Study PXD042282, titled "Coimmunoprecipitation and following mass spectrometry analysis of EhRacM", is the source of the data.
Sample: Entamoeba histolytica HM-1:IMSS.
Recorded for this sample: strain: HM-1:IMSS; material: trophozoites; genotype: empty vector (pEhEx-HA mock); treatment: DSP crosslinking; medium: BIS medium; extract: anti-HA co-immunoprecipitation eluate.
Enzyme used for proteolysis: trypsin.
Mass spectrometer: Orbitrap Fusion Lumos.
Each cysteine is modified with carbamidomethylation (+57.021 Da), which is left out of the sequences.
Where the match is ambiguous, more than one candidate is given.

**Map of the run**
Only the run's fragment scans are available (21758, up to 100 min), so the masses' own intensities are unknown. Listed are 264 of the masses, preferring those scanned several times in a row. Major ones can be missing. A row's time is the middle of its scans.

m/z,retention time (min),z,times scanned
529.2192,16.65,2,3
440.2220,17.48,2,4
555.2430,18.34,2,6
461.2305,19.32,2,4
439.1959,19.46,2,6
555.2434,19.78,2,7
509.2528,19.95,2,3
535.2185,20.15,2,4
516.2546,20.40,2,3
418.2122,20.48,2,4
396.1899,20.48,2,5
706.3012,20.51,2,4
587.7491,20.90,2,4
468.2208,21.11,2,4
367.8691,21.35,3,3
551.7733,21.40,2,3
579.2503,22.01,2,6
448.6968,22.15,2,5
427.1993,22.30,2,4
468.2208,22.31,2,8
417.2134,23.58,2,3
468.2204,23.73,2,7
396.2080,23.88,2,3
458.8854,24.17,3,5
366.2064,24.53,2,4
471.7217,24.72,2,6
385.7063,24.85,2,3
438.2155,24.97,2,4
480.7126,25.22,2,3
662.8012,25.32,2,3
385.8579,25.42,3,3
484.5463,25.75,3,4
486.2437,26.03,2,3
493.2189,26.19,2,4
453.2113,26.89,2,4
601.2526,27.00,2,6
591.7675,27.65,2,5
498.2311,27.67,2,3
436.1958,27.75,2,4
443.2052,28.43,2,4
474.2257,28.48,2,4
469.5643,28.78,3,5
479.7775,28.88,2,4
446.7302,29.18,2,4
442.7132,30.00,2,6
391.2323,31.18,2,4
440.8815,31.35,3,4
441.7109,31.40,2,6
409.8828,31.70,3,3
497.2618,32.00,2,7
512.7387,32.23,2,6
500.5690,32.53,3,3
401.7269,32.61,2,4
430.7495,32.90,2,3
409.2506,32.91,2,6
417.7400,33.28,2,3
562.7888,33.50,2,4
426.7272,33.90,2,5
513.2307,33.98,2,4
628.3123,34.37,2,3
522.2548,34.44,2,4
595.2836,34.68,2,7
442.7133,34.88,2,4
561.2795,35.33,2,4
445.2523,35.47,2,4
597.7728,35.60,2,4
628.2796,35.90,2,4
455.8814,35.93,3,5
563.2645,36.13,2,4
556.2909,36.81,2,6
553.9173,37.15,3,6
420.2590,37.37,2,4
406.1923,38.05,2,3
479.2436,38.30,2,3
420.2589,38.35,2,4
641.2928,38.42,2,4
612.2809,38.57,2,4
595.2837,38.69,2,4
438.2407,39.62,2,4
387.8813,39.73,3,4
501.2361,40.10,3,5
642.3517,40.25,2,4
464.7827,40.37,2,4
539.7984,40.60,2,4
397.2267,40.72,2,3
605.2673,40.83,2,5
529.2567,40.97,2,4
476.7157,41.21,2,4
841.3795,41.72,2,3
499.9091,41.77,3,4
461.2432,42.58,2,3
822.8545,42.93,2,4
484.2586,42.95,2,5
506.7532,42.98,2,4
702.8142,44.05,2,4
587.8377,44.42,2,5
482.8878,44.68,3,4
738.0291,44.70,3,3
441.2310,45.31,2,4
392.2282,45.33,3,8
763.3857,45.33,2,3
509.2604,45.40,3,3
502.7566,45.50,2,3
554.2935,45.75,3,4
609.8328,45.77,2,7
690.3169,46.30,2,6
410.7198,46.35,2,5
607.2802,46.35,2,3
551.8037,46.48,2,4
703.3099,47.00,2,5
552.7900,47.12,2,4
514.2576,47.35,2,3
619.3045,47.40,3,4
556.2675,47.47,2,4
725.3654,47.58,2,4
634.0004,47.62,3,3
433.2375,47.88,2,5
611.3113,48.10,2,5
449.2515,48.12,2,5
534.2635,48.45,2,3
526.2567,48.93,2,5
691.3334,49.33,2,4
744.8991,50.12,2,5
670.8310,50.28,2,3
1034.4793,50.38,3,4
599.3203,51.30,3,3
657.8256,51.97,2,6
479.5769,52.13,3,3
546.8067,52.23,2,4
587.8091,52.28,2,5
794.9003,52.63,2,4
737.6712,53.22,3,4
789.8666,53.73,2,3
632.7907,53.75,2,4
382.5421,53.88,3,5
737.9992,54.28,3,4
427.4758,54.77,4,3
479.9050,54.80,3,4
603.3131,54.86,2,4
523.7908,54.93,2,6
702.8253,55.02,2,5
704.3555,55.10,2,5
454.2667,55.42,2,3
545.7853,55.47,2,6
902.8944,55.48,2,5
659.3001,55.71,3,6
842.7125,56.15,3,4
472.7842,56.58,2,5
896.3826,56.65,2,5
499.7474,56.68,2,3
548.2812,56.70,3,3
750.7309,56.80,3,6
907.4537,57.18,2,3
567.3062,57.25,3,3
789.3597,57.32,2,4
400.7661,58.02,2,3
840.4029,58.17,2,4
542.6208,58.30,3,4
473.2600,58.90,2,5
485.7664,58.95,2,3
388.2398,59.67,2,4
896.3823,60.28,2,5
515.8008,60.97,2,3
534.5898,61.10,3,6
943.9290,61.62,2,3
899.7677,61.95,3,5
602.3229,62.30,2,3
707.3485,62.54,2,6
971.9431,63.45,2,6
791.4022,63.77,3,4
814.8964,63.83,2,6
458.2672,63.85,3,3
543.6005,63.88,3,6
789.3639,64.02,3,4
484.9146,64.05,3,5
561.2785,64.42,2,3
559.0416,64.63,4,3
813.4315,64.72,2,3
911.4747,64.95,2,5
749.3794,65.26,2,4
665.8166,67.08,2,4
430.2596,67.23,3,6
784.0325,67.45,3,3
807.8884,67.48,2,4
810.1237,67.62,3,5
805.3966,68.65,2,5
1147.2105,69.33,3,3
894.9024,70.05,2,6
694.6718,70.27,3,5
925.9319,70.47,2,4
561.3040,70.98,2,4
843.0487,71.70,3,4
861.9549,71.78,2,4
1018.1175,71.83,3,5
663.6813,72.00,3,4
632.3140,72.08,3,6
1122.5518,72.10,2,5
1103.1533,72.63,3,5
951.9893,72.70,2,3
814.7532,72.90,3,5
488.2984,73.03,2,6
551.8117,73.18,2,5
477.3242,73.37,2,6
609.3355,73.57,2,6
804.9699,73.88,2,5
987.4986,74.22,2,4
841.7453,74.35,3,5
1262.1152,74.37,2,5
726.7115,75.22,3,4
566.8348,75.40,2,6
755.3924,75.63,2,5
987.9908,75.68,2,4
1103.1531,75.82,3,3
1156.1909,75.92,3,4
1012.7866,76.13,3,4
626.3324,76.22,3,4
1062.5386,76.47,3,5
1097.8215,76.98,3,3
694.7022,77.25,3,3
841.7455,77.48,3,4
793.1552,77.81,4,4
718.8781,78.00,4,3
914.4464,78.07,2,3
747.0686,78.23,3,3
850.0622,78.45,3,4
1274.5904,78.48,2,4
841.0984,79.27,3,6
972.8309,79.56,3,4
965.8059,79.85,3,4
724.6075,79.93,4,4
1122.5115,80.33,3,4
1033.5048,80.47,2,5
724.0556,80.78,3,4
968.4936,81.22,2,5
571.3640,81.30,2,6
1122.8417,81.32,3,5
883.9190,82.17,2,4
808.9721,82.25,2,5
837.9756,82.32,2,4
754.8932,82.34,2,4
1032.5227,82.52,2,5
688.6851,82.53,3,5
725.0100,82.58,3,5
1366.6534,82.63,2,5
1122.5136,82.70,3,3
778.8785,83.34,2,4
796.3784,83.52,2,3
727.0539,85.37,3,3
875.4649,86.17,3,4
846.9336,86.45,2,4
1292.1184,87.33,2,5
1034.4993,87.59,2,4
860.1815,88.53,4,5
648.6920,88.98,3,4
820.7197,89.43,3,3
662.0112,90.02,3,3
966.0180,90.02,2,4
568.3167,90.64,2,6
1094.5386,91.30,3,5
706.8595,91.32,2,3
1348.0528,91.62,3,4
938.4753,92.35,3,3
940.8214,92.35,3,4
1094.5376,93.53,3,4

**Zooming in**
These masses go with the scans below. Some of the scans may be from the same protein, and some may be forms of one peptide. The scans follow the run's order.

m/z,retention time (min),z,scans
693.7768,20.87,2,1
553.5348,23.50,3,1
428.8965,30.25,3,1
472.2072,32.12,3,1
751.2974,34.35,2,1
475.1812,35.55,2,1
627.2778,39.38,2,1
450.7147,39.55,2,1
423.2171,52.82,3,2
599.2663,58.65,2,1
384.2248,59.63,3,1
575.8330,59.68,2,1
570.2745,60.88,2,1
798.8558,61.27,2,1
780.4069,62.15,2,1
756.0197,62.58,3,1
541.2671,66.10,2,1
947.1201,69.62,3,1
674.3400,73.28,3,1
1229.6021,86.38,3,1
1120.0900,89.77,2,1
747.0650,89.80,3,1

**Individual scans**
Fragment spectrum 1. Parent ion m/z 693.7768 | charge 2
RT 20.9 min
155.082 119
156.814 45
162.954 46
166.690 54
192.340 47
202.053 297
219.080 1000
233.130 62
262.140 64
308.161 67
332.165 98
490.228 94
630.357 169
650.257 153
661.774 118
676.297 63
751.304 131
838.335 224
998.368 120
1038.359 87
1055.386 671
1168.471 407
Best match: AM[Oxidation]IGCSTCNNDK
Estimated confidence: secure
Source protein: Tyrosine kinase, putative (EHI_195050, C4M410)
Fragment annotation:
155.082	b(2)-CH4SO
219.080	b(2)
262.140	y(2)
332.165	b(3)
490.228	y(4)
650.257	y(5)
661.774	precursor-CH4SO++
751.304	y(6)
838.335	y(7)
998.368	y(8)
1038.359	y(9)-NH3
1055.386	y(9)
1168.471	y(10)

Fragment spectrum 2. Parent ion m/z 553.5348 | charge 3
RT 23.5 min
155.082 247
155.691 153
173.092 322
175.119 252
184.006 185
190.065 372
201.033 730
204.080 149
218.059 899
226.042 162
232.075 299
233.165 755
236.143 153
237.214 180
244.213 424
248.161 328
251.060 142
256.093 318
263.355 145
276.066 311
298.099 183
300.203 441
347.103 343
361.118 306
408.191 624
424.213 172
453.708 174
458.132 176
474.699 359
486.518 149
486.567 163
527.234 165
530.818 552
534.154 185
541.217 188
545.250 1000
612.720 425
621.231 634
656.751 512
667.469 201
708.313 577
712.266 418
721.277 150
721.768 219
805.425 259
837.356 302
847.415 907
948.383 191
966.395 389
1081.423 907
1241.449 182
Best match: GCEACDEEYHCTK
Estimated confidence: secure
Source protein: Tyrosine kinase, putative (EHI_195050, C4M410)
Fragment annotation:
190.065	a(2)
204.080	internal AC-CO
218.059	b(2)
232.075	internal AC
248.161	y(2)
276.066	internal CD
298.099	internal HC
347.103	b(3)
361.118	internal CEA
408.191	y(3)
474.699	y(7)-H2O++
527.234	y(4)-H2O
534.154	internal CDEE
541.217	y(8)++
545.250	y(4)
612.720	y(9)-NH3++
621.231	y(9)++
656.751	y(10)++
708.313	y(5)
712.266	y(11)-H2O++
721.277	y(11)++
837.356	y(6)
948.383	y(7)-H2O
966.395	y(7)
1081.423	y(8)
1241.449	y(9)

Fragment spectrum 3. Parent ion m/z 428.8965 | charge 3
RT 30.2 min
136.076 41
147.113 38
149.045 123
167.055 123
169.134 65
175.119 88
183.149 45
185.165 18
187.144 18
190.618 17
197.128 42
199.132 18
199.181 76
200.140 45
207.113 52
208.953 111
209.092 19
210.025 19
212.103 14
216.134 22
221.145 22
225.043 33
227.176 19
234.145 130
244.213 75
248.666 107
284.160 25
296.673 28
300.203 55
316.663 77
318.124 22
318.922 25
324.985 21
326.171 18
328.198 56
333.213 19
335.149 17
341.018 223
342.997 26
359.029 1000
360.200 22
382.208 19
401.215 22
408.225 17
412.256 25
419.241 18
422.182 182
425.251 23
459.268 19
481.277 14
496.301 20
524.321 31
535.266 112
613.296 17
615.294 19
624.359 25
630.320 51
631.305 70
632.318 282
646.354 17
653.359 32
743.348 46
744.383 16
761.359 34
Best match: AKQPVEPLSCR
Estimated confidence: secure
Source protein: Type A flavoprotein, putative (EHI_159860, C4LX61)
Fragment annotation:
175.119	y(1)
200.140	b(2)
300.203	a(3)
316.663	y(5)++
318.124	y(2)-NH3
326.171	internal PVE
328.198	b(3)
335.149	y(2)
408.225	b(4)-NH3
422.182	y(3)
425.251	b(4)
524.321	b(5)
535.266	y(4)
615.294	y(5)-NH3
632.318	y(5)
653.359	b(6)
743.348	y(6)-H2O
761.359	y(6)

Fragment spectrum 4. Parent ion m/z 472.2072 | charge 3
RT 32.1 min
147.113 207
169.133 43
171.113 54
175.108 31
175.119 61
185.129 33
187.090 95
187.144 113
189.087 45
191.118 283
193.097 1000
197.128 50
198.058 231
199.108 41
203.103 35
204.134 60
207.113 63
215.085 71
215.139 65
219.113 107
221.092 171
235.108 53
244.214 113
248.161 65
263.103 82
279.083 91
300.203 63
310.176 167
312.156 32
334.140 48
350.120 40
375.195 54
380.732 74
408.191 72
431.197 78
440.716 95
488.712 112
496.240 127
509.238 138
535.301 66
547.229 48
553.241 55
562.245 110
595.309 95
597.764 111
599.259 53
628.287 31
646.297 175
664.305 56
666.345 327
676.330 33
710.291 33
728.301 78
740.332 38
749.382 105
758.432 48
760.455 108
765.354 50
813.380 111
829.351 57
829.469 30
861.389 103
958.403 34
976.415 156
Best match: GYAFDSQHTCTK
Estimated confidence: secure
Source protein: Tyrosine kinase, putative (EHI_195050, C4M410)
Fragment annotation:
147.113	y(1)
191.118	internal AF-CO
193.097	a(2)
207.113	internal YA-CO
219.113	internal AF
221.092	b(2)
235.108	internal YA
248.161	y(2)
263.103	internal FD
334.140	internal AFD
408.191	y(3)
431.197	y(7)++
488.712	y(8)++
509.238	y(4)
553.241	y(9)-H2O++
562.245	y(9)++
597.764	y(10)++
628.287	y(5)-H2O
646.297	y(5)
861.389	y(7)
958.403	y(8)-H2O
976.415	y(8)
Likely co-fragmented peptide: MM[Oxidation]AVGEYK [z=2] - b(2) 279.083, y(2) 310.176, b(3) 350.120, y(4) 496.240, y(5) 595.309, y(6) 666.345, y(7) 813.380

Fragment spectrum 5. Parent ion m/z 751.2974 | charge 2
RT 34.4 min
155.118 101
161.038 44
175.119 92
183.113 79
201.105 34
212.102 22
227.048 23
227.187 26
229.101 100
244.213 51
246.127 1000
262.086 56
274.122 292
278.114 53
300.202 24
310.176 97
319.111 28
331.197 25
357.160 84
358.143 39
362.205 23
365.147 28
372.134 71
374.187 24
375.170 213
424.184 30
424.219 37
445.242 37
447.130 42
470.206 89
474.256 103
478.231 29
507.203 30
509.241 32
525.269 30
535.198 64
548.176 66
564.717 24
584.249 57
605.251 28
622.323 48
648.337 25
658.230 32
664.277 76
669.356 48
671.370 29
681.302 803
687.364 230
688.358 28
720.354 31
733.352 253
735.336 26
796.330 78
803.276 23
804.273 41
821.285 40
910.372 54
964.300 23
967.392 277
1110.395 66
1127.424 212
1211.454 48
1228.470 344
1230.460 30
Best match: CLTCGNDPNCYK
Estimated confidence: secure
Source protein: Tyrosine kinase, putative (EHI_195050, C4M410)
Fragment annotation:
212.102	internal PN
246.127	a(2)
262.086	internal TC
274.122	b(2)
310.176	y(2)
357.160	b(3)-H2O
372.134	internal PNC
375.170	b(3)
447.130	internal CGND
470.206	y(3)
507.203	a(4)
535.198	b(4)
584.249	y(4)
664.277	y(5)-NH3
681.302	y(5)
796.330	y(6)
803.276	b(7)-H2O
821.285	b(7)
910.372	y(7)
967.392	y(8)
1110.395	y(9)-NH3
1127.424	y(9)
1211.454	y(10)-NH3
1228.470	y(10)

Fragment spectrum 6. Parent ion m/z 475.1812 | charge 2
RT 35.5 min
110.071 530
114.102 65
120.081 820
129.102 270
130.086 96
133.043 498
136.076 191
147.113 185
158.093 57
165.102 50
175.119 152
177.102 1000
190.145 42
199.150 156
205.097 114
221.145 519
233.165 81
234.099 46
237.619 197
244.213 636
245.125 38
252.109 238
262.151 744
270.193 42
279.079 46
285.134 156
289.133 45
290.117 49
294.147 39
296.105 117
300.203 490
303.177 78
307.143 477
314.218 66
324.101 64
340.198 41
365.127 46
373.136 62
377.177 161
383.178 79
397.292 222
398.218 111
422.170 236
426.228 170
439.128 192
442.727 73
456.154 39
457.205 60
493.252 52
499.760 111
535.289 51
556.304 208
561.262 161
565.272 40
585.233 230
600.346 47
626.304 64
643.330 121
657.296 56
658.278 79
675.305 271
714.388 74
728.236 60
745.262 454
Best match: GFCYDCK
Estimated confidence: secure
Source protein: Tyrosine kinase, putative (EHI_195050, C4M410)
Fragment annotation:
120.081	Imm-F
129.102	y(1)-H2O
130.086	y(1)-NH3
133.043	Imm-C(cam)
136.076	Imm-Y
147.113	y(1)
177.102	a(2)
205.097	b(2)
289.133	y(2)-H2O
290.117	y(2)-NH3
307.143	y(2)
365.127	b(3)
373.136	y(5)++
422.170	y(3)
439.128	internal CYD
585.233	y(4)
728.236	y(5)-NH3
745.262	y(5)

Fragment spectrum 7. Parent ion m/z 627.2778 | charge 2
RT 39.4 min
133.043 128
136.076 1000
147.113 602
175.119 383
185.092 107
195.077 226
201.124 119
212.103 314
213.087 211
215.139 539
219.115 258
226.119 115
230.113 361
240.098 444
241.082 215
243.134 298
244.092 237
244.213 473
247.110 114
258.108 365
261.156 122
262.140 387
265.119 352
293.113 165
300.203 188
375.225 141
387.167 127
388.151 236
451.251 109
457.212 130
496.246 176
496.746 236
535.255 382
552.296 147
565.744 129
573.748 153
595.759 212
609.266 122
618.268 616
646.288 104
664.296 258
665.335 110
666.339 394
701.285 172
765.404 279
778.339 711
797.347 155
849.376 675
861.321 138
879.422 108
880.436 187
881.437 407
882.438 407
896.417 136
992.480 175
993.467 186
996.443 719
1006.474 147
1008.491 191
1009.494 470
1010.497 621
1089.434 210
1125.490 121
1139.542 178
Best match: QEFANECLDK
Estimated confidence: secure
Source protein: Type A flavoprotein, putative (EHI_159860, C4LX61)
Fragment annotation:
133.043	Imm-C(cam)
147.113	y(1)
230.113	a(2)
240.098	b(2)-H2O
241.082	b(2)-NH3
258.108	b(2)
262.140	y(2)
375.225	y(3)
387.167	b(3)-H2O
388.151	b(3)-NH3
535.255	y(4)
618.268	precursor-H2O++
646.288	y(5)-H2O
664.296	y(5)
701.285	b(6)-H2O
778.339	y(6)
849.376	y(7)
861.321	b(7)-H2O
996.443	y(8)
1089.434	b(9)-H2O
1125.490	y(9)

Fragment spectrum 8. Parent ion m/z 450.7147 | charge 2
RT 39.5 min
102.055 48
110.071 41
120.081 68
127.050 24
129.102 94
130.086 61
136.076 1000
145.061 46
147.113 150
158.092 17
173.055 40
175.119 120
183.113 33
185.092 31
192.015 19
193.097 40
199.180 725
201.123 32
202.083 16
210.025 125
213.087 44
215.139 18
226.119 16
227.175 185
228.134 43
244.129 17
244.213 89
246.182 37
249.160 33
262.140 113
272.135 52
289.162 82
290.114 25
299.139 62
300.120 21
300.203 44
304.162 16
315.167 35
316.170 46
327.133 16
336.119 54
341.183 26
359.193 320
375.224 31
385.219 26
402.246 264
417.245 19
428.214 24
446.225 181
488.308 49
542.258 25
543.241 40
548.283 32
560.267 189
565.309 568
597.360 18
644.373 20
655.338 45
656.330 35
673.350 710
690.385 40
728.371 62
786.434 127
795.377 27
Best match: DGYYLNR
Estimated confidence: secure
Source protein: Tyrosine kinase, putative (EHI_195050, C4M410)
Fragment annotation:
136.076	Imm-Y
145.061	a(2)
158.092	y(1)-NH3
173.055	b(2)
175.119	y(1)
272.135	y(2)-NH3
289.162	y(2)
336.119	b(3)
385.219	y(3)-NH3
402.246	y(3)
548.283	y(4)-NH3
565.309	y(4)
728.371	y(5)

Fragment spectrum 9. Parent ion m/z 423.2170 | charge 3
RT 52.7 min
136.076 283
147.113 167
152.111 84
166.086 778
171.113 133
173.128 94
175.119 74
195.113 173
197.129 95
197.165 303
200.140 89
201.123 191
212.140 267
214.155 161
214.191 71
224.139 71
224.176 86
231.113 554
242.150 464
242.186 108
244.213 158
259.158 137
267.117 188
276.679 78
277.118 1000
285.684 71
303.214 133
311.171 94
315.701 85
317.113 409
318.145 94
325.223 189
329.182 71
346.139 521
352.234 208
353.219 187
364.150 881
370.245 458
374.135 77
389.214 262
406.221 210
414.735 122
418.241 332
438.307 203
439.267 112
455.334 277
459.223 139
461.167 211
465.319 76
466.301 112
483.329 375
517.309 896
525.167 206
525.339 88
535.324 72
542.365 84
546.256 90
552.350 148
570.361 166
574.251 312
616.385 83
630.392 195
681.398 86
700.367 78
Best match: M[Oxidation]FDDLIVDRK
Estimated confidence: secure
Source protein: Type A flavoprotein, putative (EHI_159860, C4LX61)
Fragment annotation:
147.113	y(1)
152.111	y(2)++
231.113	b(2)-CH4SO
259.158	y(4)++
267.117	a(2)
303.214	y(2)
315.701	y(5)++
346.139	b(3)-CH4SO
418.241	y(3)
461.167	b(4)-CH4SO
517.309	y(4)
525.167	b(4)
574.251	b(5)-CH4SO
630.392	y(5)

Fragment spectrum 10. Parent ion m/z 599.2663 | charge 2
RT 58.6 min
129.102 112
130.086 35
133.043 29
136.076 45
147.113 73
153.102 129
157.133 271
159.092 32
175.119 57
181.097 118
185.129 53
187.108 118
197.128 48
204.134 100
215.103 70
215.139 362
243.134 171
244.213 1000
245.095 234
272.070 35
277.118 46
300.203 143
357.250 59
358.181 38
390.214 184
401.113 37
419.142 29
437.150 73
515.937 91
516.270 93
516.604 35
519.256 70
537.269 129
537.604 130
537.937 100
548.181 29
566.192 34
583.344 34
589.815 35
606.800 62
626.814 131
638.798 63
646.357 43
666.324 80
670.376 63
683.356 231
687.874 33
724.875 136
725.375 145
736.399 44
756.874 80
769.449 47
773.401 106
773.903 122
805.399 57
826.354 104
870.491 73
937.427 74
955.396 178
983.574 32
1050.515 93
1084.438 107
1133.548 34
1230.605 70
Best match: LEECFEWGK
Estimated confidence: secure
Source protein: Type A flavoprotein, putative (EHI_159860, C4LX61)
Fragment annotation:
129.102	y(1)-H2O
130.086	y(1)-NH3
133.043	Imm-C(cam)
147.113	y(1)
159.092	Imm-W
187.108	y(2)-NH3
204.134	y(2)
215.139	a(2)
243.134	b(2)
390.214	y(3)
437.150	internal ECF
519.256	y(4)
566.192	internal EECF
666.324	y(5)
826.354	y(6)
955.396	y(7)
1084.438	y(8)

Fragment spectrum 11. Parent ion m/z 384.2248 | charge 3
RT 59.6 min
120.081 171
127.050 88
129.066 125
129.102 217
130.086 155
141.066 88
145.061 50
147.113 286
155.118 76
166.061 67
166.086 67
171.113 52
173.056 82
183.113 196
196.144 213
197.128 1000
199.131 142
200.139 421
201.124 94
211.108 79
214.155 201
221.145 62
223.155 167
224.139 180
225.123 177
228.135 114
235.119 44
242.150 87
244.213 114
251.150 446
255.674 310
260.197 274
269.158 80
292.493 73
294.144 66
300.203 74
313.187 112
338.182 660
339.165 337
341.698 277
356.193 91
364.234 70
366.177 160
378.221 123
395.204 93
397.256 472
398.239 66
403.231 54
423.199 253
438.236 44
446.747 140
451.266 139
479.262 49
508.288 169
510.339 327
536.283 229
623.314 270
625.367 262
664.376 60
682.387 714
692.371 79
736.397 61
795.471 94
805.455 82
Best match: QLNLGDIHLK
Estimated confidence: secure
Source protein: Type A flavoprotein, putative (EHI_159860, C4LX61)
Fragment annotation:
129.102	y(1)-H2O
130.086	y(1)-NH3
145.061	internal GD-CO
147.113	y(1)
171.113	internal LG
173.056	internal GD
199.131	y(3)++
200.139	internal LN-CO
214.155	a(2)
223.155	internal IH-CO
224.139	b(2)-H2O
225.123	b(2)-NH3
228.135	internal LN
242.150	b(2)
251.150	internal IH
255.674	y(4)++
260.197	y(2)
313.187	y(5)++
338.182	b(3)-H2O
339.165	b(3)-NH3
341.698	y(6)++
356.193	b(3)
364.234	internal IHL
366.177	internal DIH
378.221	precursor-H2O+++
397.256	y(3)
398.239	y(7)++
423.199	internal GDIH
446.747	y(8)-NH3++
451.266	b(4)-H2O
479.262	internal DIHL
508.288	b(5)-H2O
510.339	y(4)
623.314	b(6)-H2O
625.367	y(5)
664.376	y(6)-H2O
682.387	y(6)
736.397	b(7)-H2O
795.471	y(7)

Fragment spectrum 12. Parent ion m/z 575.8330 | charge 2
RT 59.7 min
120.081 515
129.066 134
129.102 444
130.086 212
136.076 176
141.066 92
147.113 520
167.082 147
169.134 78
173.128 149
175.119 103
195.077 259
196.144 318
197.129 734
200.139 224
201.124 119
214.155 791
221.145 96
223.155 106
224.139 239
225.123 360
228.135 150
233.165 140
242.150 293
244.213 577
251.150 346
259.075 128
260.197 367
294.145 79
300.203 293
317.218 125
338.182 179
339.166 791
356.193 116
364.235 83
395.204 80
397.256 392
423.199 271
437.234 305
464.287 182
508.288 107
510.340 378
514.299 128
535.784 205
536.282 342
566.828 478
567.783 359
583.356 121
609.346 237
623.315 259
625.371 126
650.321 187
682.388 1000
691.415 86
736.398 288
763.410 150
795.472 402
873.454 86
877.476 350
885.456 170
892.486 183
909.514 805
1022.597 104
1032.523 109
The same neutral mass as scan 11, at another charge and at about the same time. The peaks in common include scan 11's b(3), y(1), y(2), y(3), y(4), y(5), y(6) and y(7).
Best match: QLNLGDIHLK
Estimated confidence: secure
Source protein: Type A flavoprotein, putative (EHI_159860, C4LX61)
Fragment annotation:
129.102	y(1)-H2O
130.086	y(1)-NH3
147.113	y(1)
200.139	internal LN-CO
214.155	a(2)
223.155	internal IH-CO
224.139	b(2)-H2O
225.123	b(2)-NH3
228.135	internal LN
242.150	b(2)
251.150	internal IH
260.197	y(2)
338.182	b(3)-H2O
339.166	b(3)-NH3
356.193	b(3)
364.235	internal IHL
397.256	y(3)
423.199	internal GDIH
437.234	b(8)-H2O++
508.288	b(5)-H2O
510.340	y(4)
566.828	precursor-H2O++
623.315	b(6)-H2O
625.371	y(5)
682.388	y(6)
736.398	b(7)-H2O
795.472	y(7)
873.454	b(8)-H2O
892.486	y(8)-NH3
909.514	y(8)
1022.597	y(9)

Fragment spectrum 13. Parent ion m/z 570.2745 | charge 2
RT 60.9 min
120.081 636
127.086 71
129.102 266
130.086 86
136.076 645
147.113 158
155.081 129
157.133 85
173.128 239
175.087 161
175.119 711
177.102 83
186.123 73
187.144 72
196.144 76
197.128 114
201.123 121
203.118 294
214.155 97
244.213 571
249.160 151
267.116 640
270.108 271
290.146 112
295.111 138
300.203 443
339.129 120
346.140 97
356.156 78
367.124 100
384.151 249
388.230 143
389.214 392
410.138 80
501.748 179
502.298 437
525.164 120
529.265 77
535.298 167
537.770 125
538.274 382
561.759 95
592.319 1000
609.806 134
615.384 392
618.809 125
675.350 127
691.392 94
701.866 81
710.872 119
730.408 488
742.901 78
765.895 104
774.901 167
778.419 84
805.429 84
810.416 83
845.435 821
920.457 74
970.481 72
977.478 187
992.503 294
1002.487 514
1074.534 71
Relative to scan 9, this peptide measures about 128.09 Da lighter. Recurring here: scan 9's b(4). Shifted by that mass: that scan's y(2) to 175.119 (y(1) here), y(3) to 290.146 (y(2) here), y(4) to 389.214 (y(3) here), y(5) to 502.298 (y(4) here).
Best match: M[Oxidation]FDDLIVDR
Estimated confidence: secure
Source protein: Type A flavoprotein, putative (EHI_159860, C4LX61)
Fragment annotation:
120.081	Imm-F
175.119	y(1)
267.116	a(2)
290.146	y(2)
295.111	b(2)
346.140	b(3)-CH4SO
389.214	y(3)
410.138	b(3)
502.298	y(4)
525.164	b(4)
538.274	precursor-CH4SO++
561.759	precursor-NH3++
615.384	y(5)
730.408	y(6)
845.435	y(7)
992.503	y(8)

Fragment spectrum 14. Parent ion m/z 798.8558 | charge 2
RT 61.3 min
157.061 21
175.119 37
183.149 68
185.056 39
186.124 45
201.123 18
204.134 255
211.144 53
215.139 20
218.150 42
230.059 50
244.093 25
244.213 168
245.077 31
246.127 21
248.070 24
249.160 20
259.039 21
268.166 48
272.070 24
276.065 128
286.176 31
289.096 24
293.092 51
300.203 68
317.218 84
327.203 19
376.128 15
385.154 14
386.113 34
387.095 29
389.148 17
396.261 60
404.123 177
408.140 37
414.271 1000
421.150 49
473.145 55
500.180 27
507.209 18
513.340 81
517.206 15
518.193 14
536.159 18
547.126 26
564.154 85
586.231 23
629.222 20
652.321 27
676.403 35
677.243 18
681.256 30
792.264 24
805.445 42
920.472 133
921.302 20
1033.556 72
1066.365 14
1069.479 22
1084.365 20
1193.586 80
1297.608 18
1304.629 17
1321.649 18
Best match: CDQCIDEYVPLGK
Estimated confidence: secure
Source protein: Tyrosine kinase, putative (EHI_195050, C4M410)
Fragment annotation:
183.149	internal PL-CO
186.124	y(2)-H2O
204.134	y(2)
211.144	internal PL
244.093	internal DQ
245.077	internal DE
248.070	a(2)
268.166	internal PLG
276.065	b(2)
289.096	internal QC
317.218	y(3)
376.128	a(3)
386.113	b(3)-H2O
387.095	b(3)-NH3
389.148	internal CID
396.261	y(4)-H2O
404.123	b(3)
408.140	internal DEY
414.271	y(4)
507.209	internal DEYV
513.340	y(5)
517.206	internal DQCI
518.193	internal CIDE
536.159	a(4)
547.126	b(4)-NH3
564.154	b(4)
652.321	y(11)-H2O++
676.403	y(6)
677.243	b(5)
792.264	b(6)
805.445	y(7)
920.472	y(8)
921.302	b(7)
1033.556	y(9)
1066.365	b(8)-H2O
1084.365	b(8)
1193.586	y(10)
1304.629	y(11)-NH3
1321.649	y(11)

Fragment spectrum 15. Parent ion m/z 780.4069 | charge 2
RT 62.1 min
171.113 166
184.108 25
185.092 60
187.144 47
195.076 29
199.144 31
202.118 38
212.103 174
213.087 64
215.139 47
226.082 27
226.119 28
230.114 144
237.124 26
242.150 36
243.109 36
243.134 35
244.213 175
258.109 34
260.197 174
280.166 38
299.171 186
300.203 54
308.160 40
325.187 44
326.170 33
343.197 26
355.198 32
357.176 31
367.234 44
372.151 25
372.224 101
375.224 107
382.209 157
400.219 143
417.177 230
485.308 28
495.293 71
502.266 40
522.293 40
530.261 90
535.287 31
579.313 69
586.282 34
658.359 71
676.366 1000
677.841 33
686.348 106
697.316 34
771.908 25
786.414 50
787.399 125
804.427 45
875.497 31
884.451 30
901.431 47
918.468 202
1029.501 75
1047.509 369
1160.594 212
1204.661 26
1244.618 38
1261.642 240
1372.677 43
Best match: GIQTLENQPGFDLK
Estimated confidence: secure
Source protein: Type A flavoprotein, putative (EHI_159860, C4LX61)
Fragment annotation:
171.113	b(2)
187.144	internal TL-CO
202.118	internal QT-CO
212.103	internal QT-H2O
215.139	internal TL
226.119	internal QP
230.114	internal QT
242.150	internal IQ
243.109	internal NQ
243.134	internal LE
260.197	y(2)
299.171	b(3)
325.187	internal IQT-H2O
343.197	internal IQT
357.176	internal LEN
372.151	internal ENQ
372.224	a(4)
375.224	y(3)
382.209	b(4)-H2O
400.219	b(4)
417.177	internal PGFD
495.293	b(5)-H2O
522.293	y(4)
530.261	internal PGFDL
579.313	y(5)
658.359	y(6)-H2O
676.366	y(6)
686.348	y(12)-H2O++
786.414	y(7)-H2O
787.399	y(7)-NH3
804.427	y(7)
884.451	b(8)
918.468	y(8)
1029.501	y(9)-H2O
1047.509	y(9)
1160.594	y(10)
1244.618	y(11)-NH3
1261.642	y(11)
1372.677	y(12)-NH3

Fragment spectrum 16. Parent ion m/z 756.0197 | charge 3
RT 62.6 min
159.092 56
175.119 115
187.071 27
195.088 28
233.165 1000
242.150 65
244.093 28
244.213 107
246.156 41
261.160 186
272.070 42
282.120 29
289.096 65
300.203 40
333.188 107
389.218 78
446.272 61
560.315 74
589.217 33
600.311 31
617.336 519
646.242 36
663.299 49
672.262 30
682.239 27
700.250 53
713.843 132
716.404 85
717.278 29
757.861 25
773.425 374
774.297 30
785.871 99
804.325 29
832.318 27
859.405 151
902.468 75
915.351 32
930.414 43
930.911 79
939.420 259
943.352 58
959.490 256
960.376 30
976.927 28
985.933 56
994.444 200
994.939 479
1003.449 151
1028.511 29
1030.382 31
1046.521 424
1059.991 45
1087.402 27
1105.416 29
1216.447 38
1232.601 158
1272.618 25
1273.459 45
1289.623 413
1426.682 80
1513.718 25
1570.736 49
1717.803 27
Best match: FIQCFGSHGWSGEGVGNLSAR
Estimated confidence: secure
Source protein: Type A flavoprotein, putative (EHI_159860, C4LX61)
Fragment annotation:
159.092	Imm-W
175.119	y(1)
187.071	internal GE
195.088	internal HG
233.165	a(2)
242.150	internal IQ
244.093	internal GEG
246.156	y(2)
261.160	b(2)
282.120	internal GSH
289.096	internal QC
333.188	y(3)
389.218	b(3)
446.272	y(4)
560.315	y(5)
600.311	y(6)-NH3
617.336	y(6)
713.843	y(14)++
716.404	y(7)
773.425	y(8)
785.871	y(16)++
859.405	y(17)++
902.468	y(9)
930.414	y(18)-H2O++
930.911	y(18)-NH3++
939.420	y(18)++
959.490	y(10)
994.444	y(19)-H2O++
994.939	y(19)-NH3++
1003.449	y(19)++
1028.511	y(11)-H2O
1046.521	y(11)
1059.991	y(20)++
1232.601	y(12)
1289.623	y(13)
1426.682	y(14)
1513.718	y(15)
1570.736	y(16)
1717.803	y(17)

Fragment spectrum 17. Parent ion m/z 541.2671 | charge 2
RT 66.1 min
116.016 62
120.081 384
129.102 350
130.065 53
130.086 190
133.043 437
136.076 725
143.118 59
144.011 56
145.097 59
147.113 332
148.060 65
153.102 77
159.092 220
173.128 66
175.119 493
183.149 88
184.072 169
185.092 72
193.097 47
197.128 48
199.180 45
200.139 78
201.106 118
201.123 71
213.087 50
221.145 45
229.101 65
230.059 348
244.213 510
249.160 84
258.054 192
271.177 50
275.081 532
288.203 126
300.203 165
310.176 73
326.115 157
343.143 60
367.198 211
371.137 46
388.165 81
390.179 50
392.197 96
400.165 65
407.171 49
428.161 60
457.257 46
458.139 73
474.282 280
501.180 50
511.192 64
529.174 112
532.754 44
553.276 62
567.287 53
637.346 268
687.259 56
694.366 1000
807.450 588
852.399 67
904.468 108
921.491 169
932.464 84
Best match: CNLGYWLR
Estimated confidence: secure
Source protein: Tyrosine kinase, putative (EHI_195050, C4M410)
Fragment annotation:
133.043	a(1)
136.076	Imm-Y
159.092	Imm-W
175.119	y(1)
258.054	b(2)-NH3
271.177	y(2)-NH3
275.081	b(2)
288.203	y(2)
371.137	b(3)-NH3
388.165	b(3)
407.171	internal GYW
428.161	b(4)-NH3
457.257	y(3)-NH3
474.282	y(3)
532.754	precursor-NH3++
637.346	y(4)
694.366	y(5)
807.450	y(6)
904.468	y(7)-NH3
921.491	y(7)

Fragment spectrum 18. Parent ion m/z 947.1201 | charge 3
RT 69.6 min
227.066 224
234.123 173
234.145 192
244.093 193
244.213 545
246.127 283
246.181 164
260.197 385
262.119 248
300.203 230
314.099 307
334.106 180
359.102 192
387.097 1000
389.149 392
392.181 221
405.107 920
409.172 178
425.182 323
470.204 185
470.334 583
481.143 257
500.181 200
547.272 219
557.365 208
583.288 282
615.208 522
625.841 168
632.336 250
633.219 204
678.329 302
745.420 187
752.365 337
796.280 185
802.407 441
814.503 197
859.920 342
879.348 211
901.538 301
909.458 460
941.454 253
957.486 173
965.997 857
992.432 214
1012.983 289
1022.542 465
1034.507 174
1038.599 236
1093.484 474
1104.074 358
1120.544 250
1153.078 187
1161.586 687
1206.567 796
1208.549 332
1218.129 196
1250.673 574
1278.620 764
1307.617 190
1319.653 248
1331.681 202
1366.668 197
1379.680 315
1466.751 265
Best match: EDCIDYIIVDHSEPDHSGSLSPILK
Estimated confidence: secure
Source protein: Type A flavoprotein, putative (EHI_159860, C4LX61)
Fragment annotation:
227.066	b(2)-H2O
260.197	y(2)
387.097	b(3)-H2O
389.149	internal DCI
392.181	internal IDY
405.107	b(3)
470.334	y(4)
500.181	b(4)-H2O
557.365	y(5)
615.208	b(5)-H2O
625.841	y(12)++
633.219	b(5)
796.280	b(6)
802.407	y(15)++
814.503	y(8)
859.920	y(16)++
901.538	y(9)
909.458	y(17)++
941.454	precursor-NH3+++
957.486	y(18)-NH3++
965.997	y(18)++
1022.542	y(19)++
1038.599	y(10)
1104.074	y(20)++
1153.078	y(21)-NH3++
1161.586	y(21)++
1218.129	y(22)++
1250.673	y(12)
1466.751	y(14)

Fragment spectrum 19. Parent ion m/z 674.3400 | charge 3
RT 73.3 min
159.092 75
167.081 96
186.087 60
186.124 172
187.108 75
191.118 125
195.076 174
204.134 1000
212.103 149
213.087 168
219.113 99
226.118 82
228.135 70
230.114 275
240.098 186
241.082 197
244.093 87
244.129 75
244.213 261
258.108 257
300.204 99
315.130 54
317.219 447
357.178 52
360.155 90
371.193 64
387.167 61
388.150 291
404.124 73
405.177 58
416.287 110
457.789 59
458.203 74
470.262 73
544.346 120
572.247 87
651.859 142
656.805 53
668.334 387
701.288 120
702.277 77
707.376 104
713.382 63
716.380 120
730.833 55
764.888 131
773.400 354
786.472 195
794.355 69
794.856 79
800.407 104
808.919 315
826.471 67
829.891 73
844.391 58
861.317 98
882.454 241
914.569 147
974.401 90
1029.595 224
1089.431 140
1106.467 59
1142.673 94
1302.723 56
Against scan 7, this peptide measures about 767.46 Da heavier. Recurring here: scan 7's b(2). Moved by the same mass: scan 7's y(1) to 914.569 (y(8) here), y(2) to 1029.595 (y(9) here), y(3) to 1142.673 (y(10) here).
Best match: QEFANECLDKIEQVIGK
Estimated confidence: secure
Source protein: Type A flavoprotein, putative (EHI_159860, C4LX61)
Fragment annotation:
186.087	internal AN
186.124	y(2)-H2O
187.108	y(2)-NH3
191.118	internal FA-CO
204.134	y(2)
219.113	internal FA
228.135	internal QV
230.114	a(2)
240.098	b(2)-H2O
241.082	b(2)-NH3
244.093	internal NE
244.129	internal DK
258.108	b(2)
315.130	internal ANE
317.219	y(3)
357.178	internal EQV
371.193	internal IEQ
387.167	b(3)-H2O
388.150	b(3)-NH3
404.124	internal NEC
405.177	b(3)
416.287	y(4)
457.789	y(8)++
458.203	b(4)-H2O
470.262	internal IEQV
544.346	y(5)
572.247	b(5)-H2O
651.859	y(11)++
668.334	precursor-H2O+++
701.288	b(6)-H2O
702.277	b(6)-NH3
707.376	y(12)-H2O++
716.380	y(12)++
764.888	y(13)-NH3++
773.400	y(13)++
786.472	y(7)
794.355	b(13)-H2O++
794.856	b(13)-NH3++
800.407	y(14)-NH3++
808.919	y(14)++
844.391	b(14)-NH3++
861.317	b(7)-H2O
882.454	y(15)++
914.569	y(8)
974.401	b(8)-H2O
1029.595	y(9)
1089.431	b(9)-H2O
1142.673	y(10)

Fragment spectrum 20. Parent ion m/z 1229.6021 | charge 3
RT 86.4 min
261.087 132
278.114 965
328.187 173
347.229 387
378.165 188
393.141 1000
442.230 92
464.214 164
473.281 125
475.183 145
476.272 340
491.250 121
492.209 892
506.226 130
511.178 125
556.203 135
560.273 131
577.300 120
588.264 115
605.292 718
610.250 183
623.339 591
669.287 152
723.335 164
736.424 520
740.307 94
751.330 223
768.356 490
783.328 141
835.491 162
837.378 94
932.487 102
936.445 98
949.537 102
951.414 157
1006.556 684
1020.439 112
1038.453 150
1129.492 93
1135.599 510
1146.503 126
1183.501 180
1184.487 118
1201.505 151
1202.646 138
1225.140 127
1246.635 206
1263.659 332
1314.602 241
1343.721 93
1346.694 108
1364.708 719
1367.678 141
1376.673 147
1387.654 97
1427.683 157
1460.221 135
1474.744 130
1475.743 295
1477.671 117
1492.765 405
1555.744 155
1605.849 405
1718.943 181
Best match: NYDVLYPAPYGSTYNSYLLQTQEGNVLFETVK
Estimated confidence: secure
Source protein: Type A flavoprotein, putative (EHI_159860, C4LX61)
Fragment annotation:
261.087	b(2)-NH3
278.114	b(2)
328.187	internal DVL
347.229	y(3)
378.165	internal YDV
393.141	b(3)
464.214	a(4)
475.183	b(4)-NH3
476.272	y(4)
491.250	internal YDVL
492.209	b(4)
506.226	internal PYGST
577.300	a(5)
588.264	b(5)-NH3
605.292	b(5)
623.339	y(5)
669.287	internal PYGSTY
736.424	y(6)
751.330	b(6)-NH3
768.356	b(6)
835.491	y(7)
932.487	y(16)-H2O++
936.445	b(8)
949.537	y(8)
1006.556	y(9)
1135.599	y(10)
1246.635	y(11)-NH3
1263.659	y(11)
1346.694	y(12)-H2O
1364.708	y(12)
1367.678	y(24)-NH3++
1460.221	y(26)++
1474.744	y(13)-H2O
1475.743	y(13)-NH3
1492.765	y(13)
1605.849	y(14)
1718.943	y(15)

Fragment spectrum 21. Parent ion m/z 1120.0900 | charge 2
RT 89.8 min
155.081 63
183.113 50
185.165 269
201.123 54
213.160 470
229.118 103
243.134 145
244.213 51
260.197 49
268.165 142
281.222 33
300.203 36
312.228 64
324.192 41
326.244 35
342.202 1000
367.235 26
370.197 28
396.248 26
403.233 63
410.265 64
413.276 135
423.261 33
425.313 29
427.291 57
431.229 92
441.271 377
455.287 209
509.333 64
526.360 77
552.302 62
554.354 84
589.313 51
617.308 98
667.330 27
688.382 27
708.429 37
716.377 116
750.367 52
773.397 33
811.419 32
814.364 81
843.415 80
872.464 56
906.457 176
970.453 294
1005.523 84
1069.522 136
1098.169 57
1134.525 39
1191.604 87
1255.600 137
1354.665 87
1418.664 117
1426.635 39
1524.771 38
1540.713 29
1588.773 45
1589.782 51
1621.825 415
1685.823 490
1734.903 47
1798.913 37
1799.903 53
Best match: VLEVLPGLYWVGVM[Oxidation]DYELK
Estimated confidence: secure
Source protein: Type A flavoprotein, putative (EHI_159860, C4LX61)
Fragment annotation:
155.081	internal PG
185.165	a(2)
201.123	internal EV-CO
213.160	b(2)
229.118	internal EV
243.134	internal LE
260.197	y(2)
268.165	internal LPG
324.192	b(3)-H2O
342.202	b(3)
367.235	internal VLPG
413.276	a(4)
423.261	b(4)-H2O
431.229	internal PGLY
441.271	b(4)
455.287	internal LEVL
526.360	a(5)
552.302	y(4)
554.354	b(5)
617.308	internal PGLYW
667.330	y(5)
708.429	b(7)
716.377	internal PGLYWV
750.367	y(6)-CH4SO
811.419	y(14)-CH4SO++
814.364	y(6)
843.415	y(14)++
906.457	y(8)-CH4SO
970.453	y(8)
1005.523	y(9)-CH4SO
1069.522	y(9)
1191.604	y(10)-CH4SO
1255.600	y(10)
1354.665	y(11)-CH4SO
1418.664	y(11)
1524.771	y(13)-CH4SO
1588.773	y(13)
1589.782	y(13) M+1
1621.825	y(14)-CH4SO
1685.823	y(14)
1734.903	y(15)-CH4SO
1798.913	y(15)
1799.903	y(15) M+1

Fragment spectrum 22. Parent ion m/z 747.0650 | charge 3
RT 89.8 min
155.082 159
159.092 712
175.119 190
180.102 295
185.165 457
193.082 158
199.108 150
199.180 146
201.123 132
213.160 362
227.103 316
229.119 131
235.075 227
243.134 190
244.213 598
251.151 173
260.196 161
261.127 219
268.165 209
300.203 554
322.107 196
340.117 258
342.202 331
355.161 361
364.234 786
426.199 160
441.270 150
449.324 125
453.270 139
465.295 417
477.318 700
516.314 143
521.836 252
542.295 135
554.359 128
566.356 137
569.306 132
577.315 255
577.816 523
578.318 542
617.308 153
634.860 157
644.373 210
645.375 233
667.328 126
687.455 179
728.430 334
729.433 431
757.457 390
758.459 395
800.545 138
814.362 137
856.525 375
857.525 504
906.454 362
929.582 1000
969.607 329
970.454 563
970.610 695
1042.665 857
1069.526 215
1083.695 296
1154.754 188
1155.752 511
Same neutral mass as scan 21, at another charge and at about the same time. The peaks in common include that scan's b(3), b(4), b(5), y(2), y(5), y(6), y(8) and y(9).
Best match: VLEVLPGLYWVGVM[Oxidation]DYELK
Estimated confidence: secure
Source protein: Type A flavoprotein, putative (EHI_159860, C4LX61)
Fragment annotation:
159.092	Imm-W
185.165	a(2)
213.160	b(2)
260.196	y(2)
342.202	b(3)
441.270	b(4)
554.359	b(5)
667.328	y(5)
814.362	y(6)
906.454	y(8)-CH4SO
970.454	y(8)
1069.526	y(9)
Likely co-fragmented peptide: LIHIPIIEILM[Oxidation]SS [z=2] - y(2) 193.082, y(3) 340.117, b(3) 364.234, b(4) 477.318, b(6) 687.455, b(8) 929.582, b(9) 1042.665, b(10) 1155.752

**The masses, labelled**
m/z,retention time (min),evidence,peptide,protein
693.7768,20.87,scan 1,AM[Oxidation]IGCSTCNNDK,"Tyrosine kinase, putative (C4M410)"
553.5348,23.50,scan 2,GCEACDEEYHCTK,"Tyrosine kinase, putative (C4M410)"
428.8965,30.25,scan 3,AKQPVEPLSCR,"Type A flavoprotein, putative (C4LX61)"
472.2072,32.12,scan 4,GYAFDSQHTCTK,"Tyrosine kinase, putative (C4M410)"
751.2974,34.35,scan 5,CLTCGNDPNCYK,"Tyrosine kinase, putative (C4M410)"
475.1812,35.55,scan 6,GFCYDCK,"Tyrosine kinase, putative (C4M410)"
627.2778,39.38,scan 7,QEFANECLDK,"Type A flavoprotein, putative (C4LX61)"
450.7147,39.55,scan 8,DGYYLNR,"Tyrosine kinase, putative (C4M410)"
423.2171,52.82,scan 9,M[Oxidation]FDDLIVDRK,"Type A flavoprotein, putative (C4LX61)"
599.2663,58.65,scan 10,LEECFEWGK,"Type A flavoprotein, putative (C4LX61)"
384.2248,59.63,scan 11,QLNLGDIHLK,"Type A flavoprotein, putative (C4LX61)"
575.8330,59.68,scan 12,QLNLGDIHLK,"Type A flavoprotein, putative (C4LX61)"
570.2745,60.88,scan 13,M[Oxidation]FDDLIVDR,"Type A flavoprotein, putative (C4LX61)"
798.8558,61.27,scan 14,CDQCIDEYVPLGK,"Tyrosine kinase, putative (C4M410)"
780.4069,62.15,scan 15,GIQTLENQPGFDLK,"Type A flavoprotein, putative (C4LX61)"
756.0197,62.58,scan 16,FIQCFGSHGWSGEGVGNLSAR,"Type A flavoprotein, putative (C4LX61)"
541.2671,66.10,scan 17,CNLGYWLR,"Tyrosine kinase, putative (C4M410)"
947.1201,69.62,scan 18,EDCIDYIIVDHSEPDHSGSLSPILK,"Type A flavoprotein, putative (C4LX61)"
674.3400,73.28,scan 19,QEFANECLDKIEQVIGK,"Type A flavoprotein, putative (C4LX61)"
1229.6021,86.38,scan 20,NYDVLYPAPYGSTYNSYLLQTQEGNVLFETVK,"Type A flavoprotein, putative (C4LX61)"
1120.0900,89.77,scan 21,VLEVLPGLYWVGVM[Oxidation]DYELK,"Type A flavoprotein, putative (C4LX61)"
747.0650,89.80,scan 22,VLEVLPGLYWVGVM[Oxidation]DYELK,"Type A flavoprotein, putative (C4LX61)"

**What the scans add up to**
- Scans 1, 2, 4, 5, 6, 8, 14 and 17: 8 peptides of Tyrosine kinase, putative (EHI_195050, C4M410). These scans cover residues 60-80, 297-303, 360-371, 474-485, 565-571, 619-631 and 633-644 of its 1697 residues.
- Scans 3, 7, 9, 10, 11, 12, 13, 15, 16, 18, 19, 20, 21 and 22: 12 peptides of Type A flavoprotein, putative (EHI_159860, C4LX61). These scans cover residues 5-97, 134-143, 181-190, 215-228, 348-368, 374-384 and 392-400 of its 413 residues.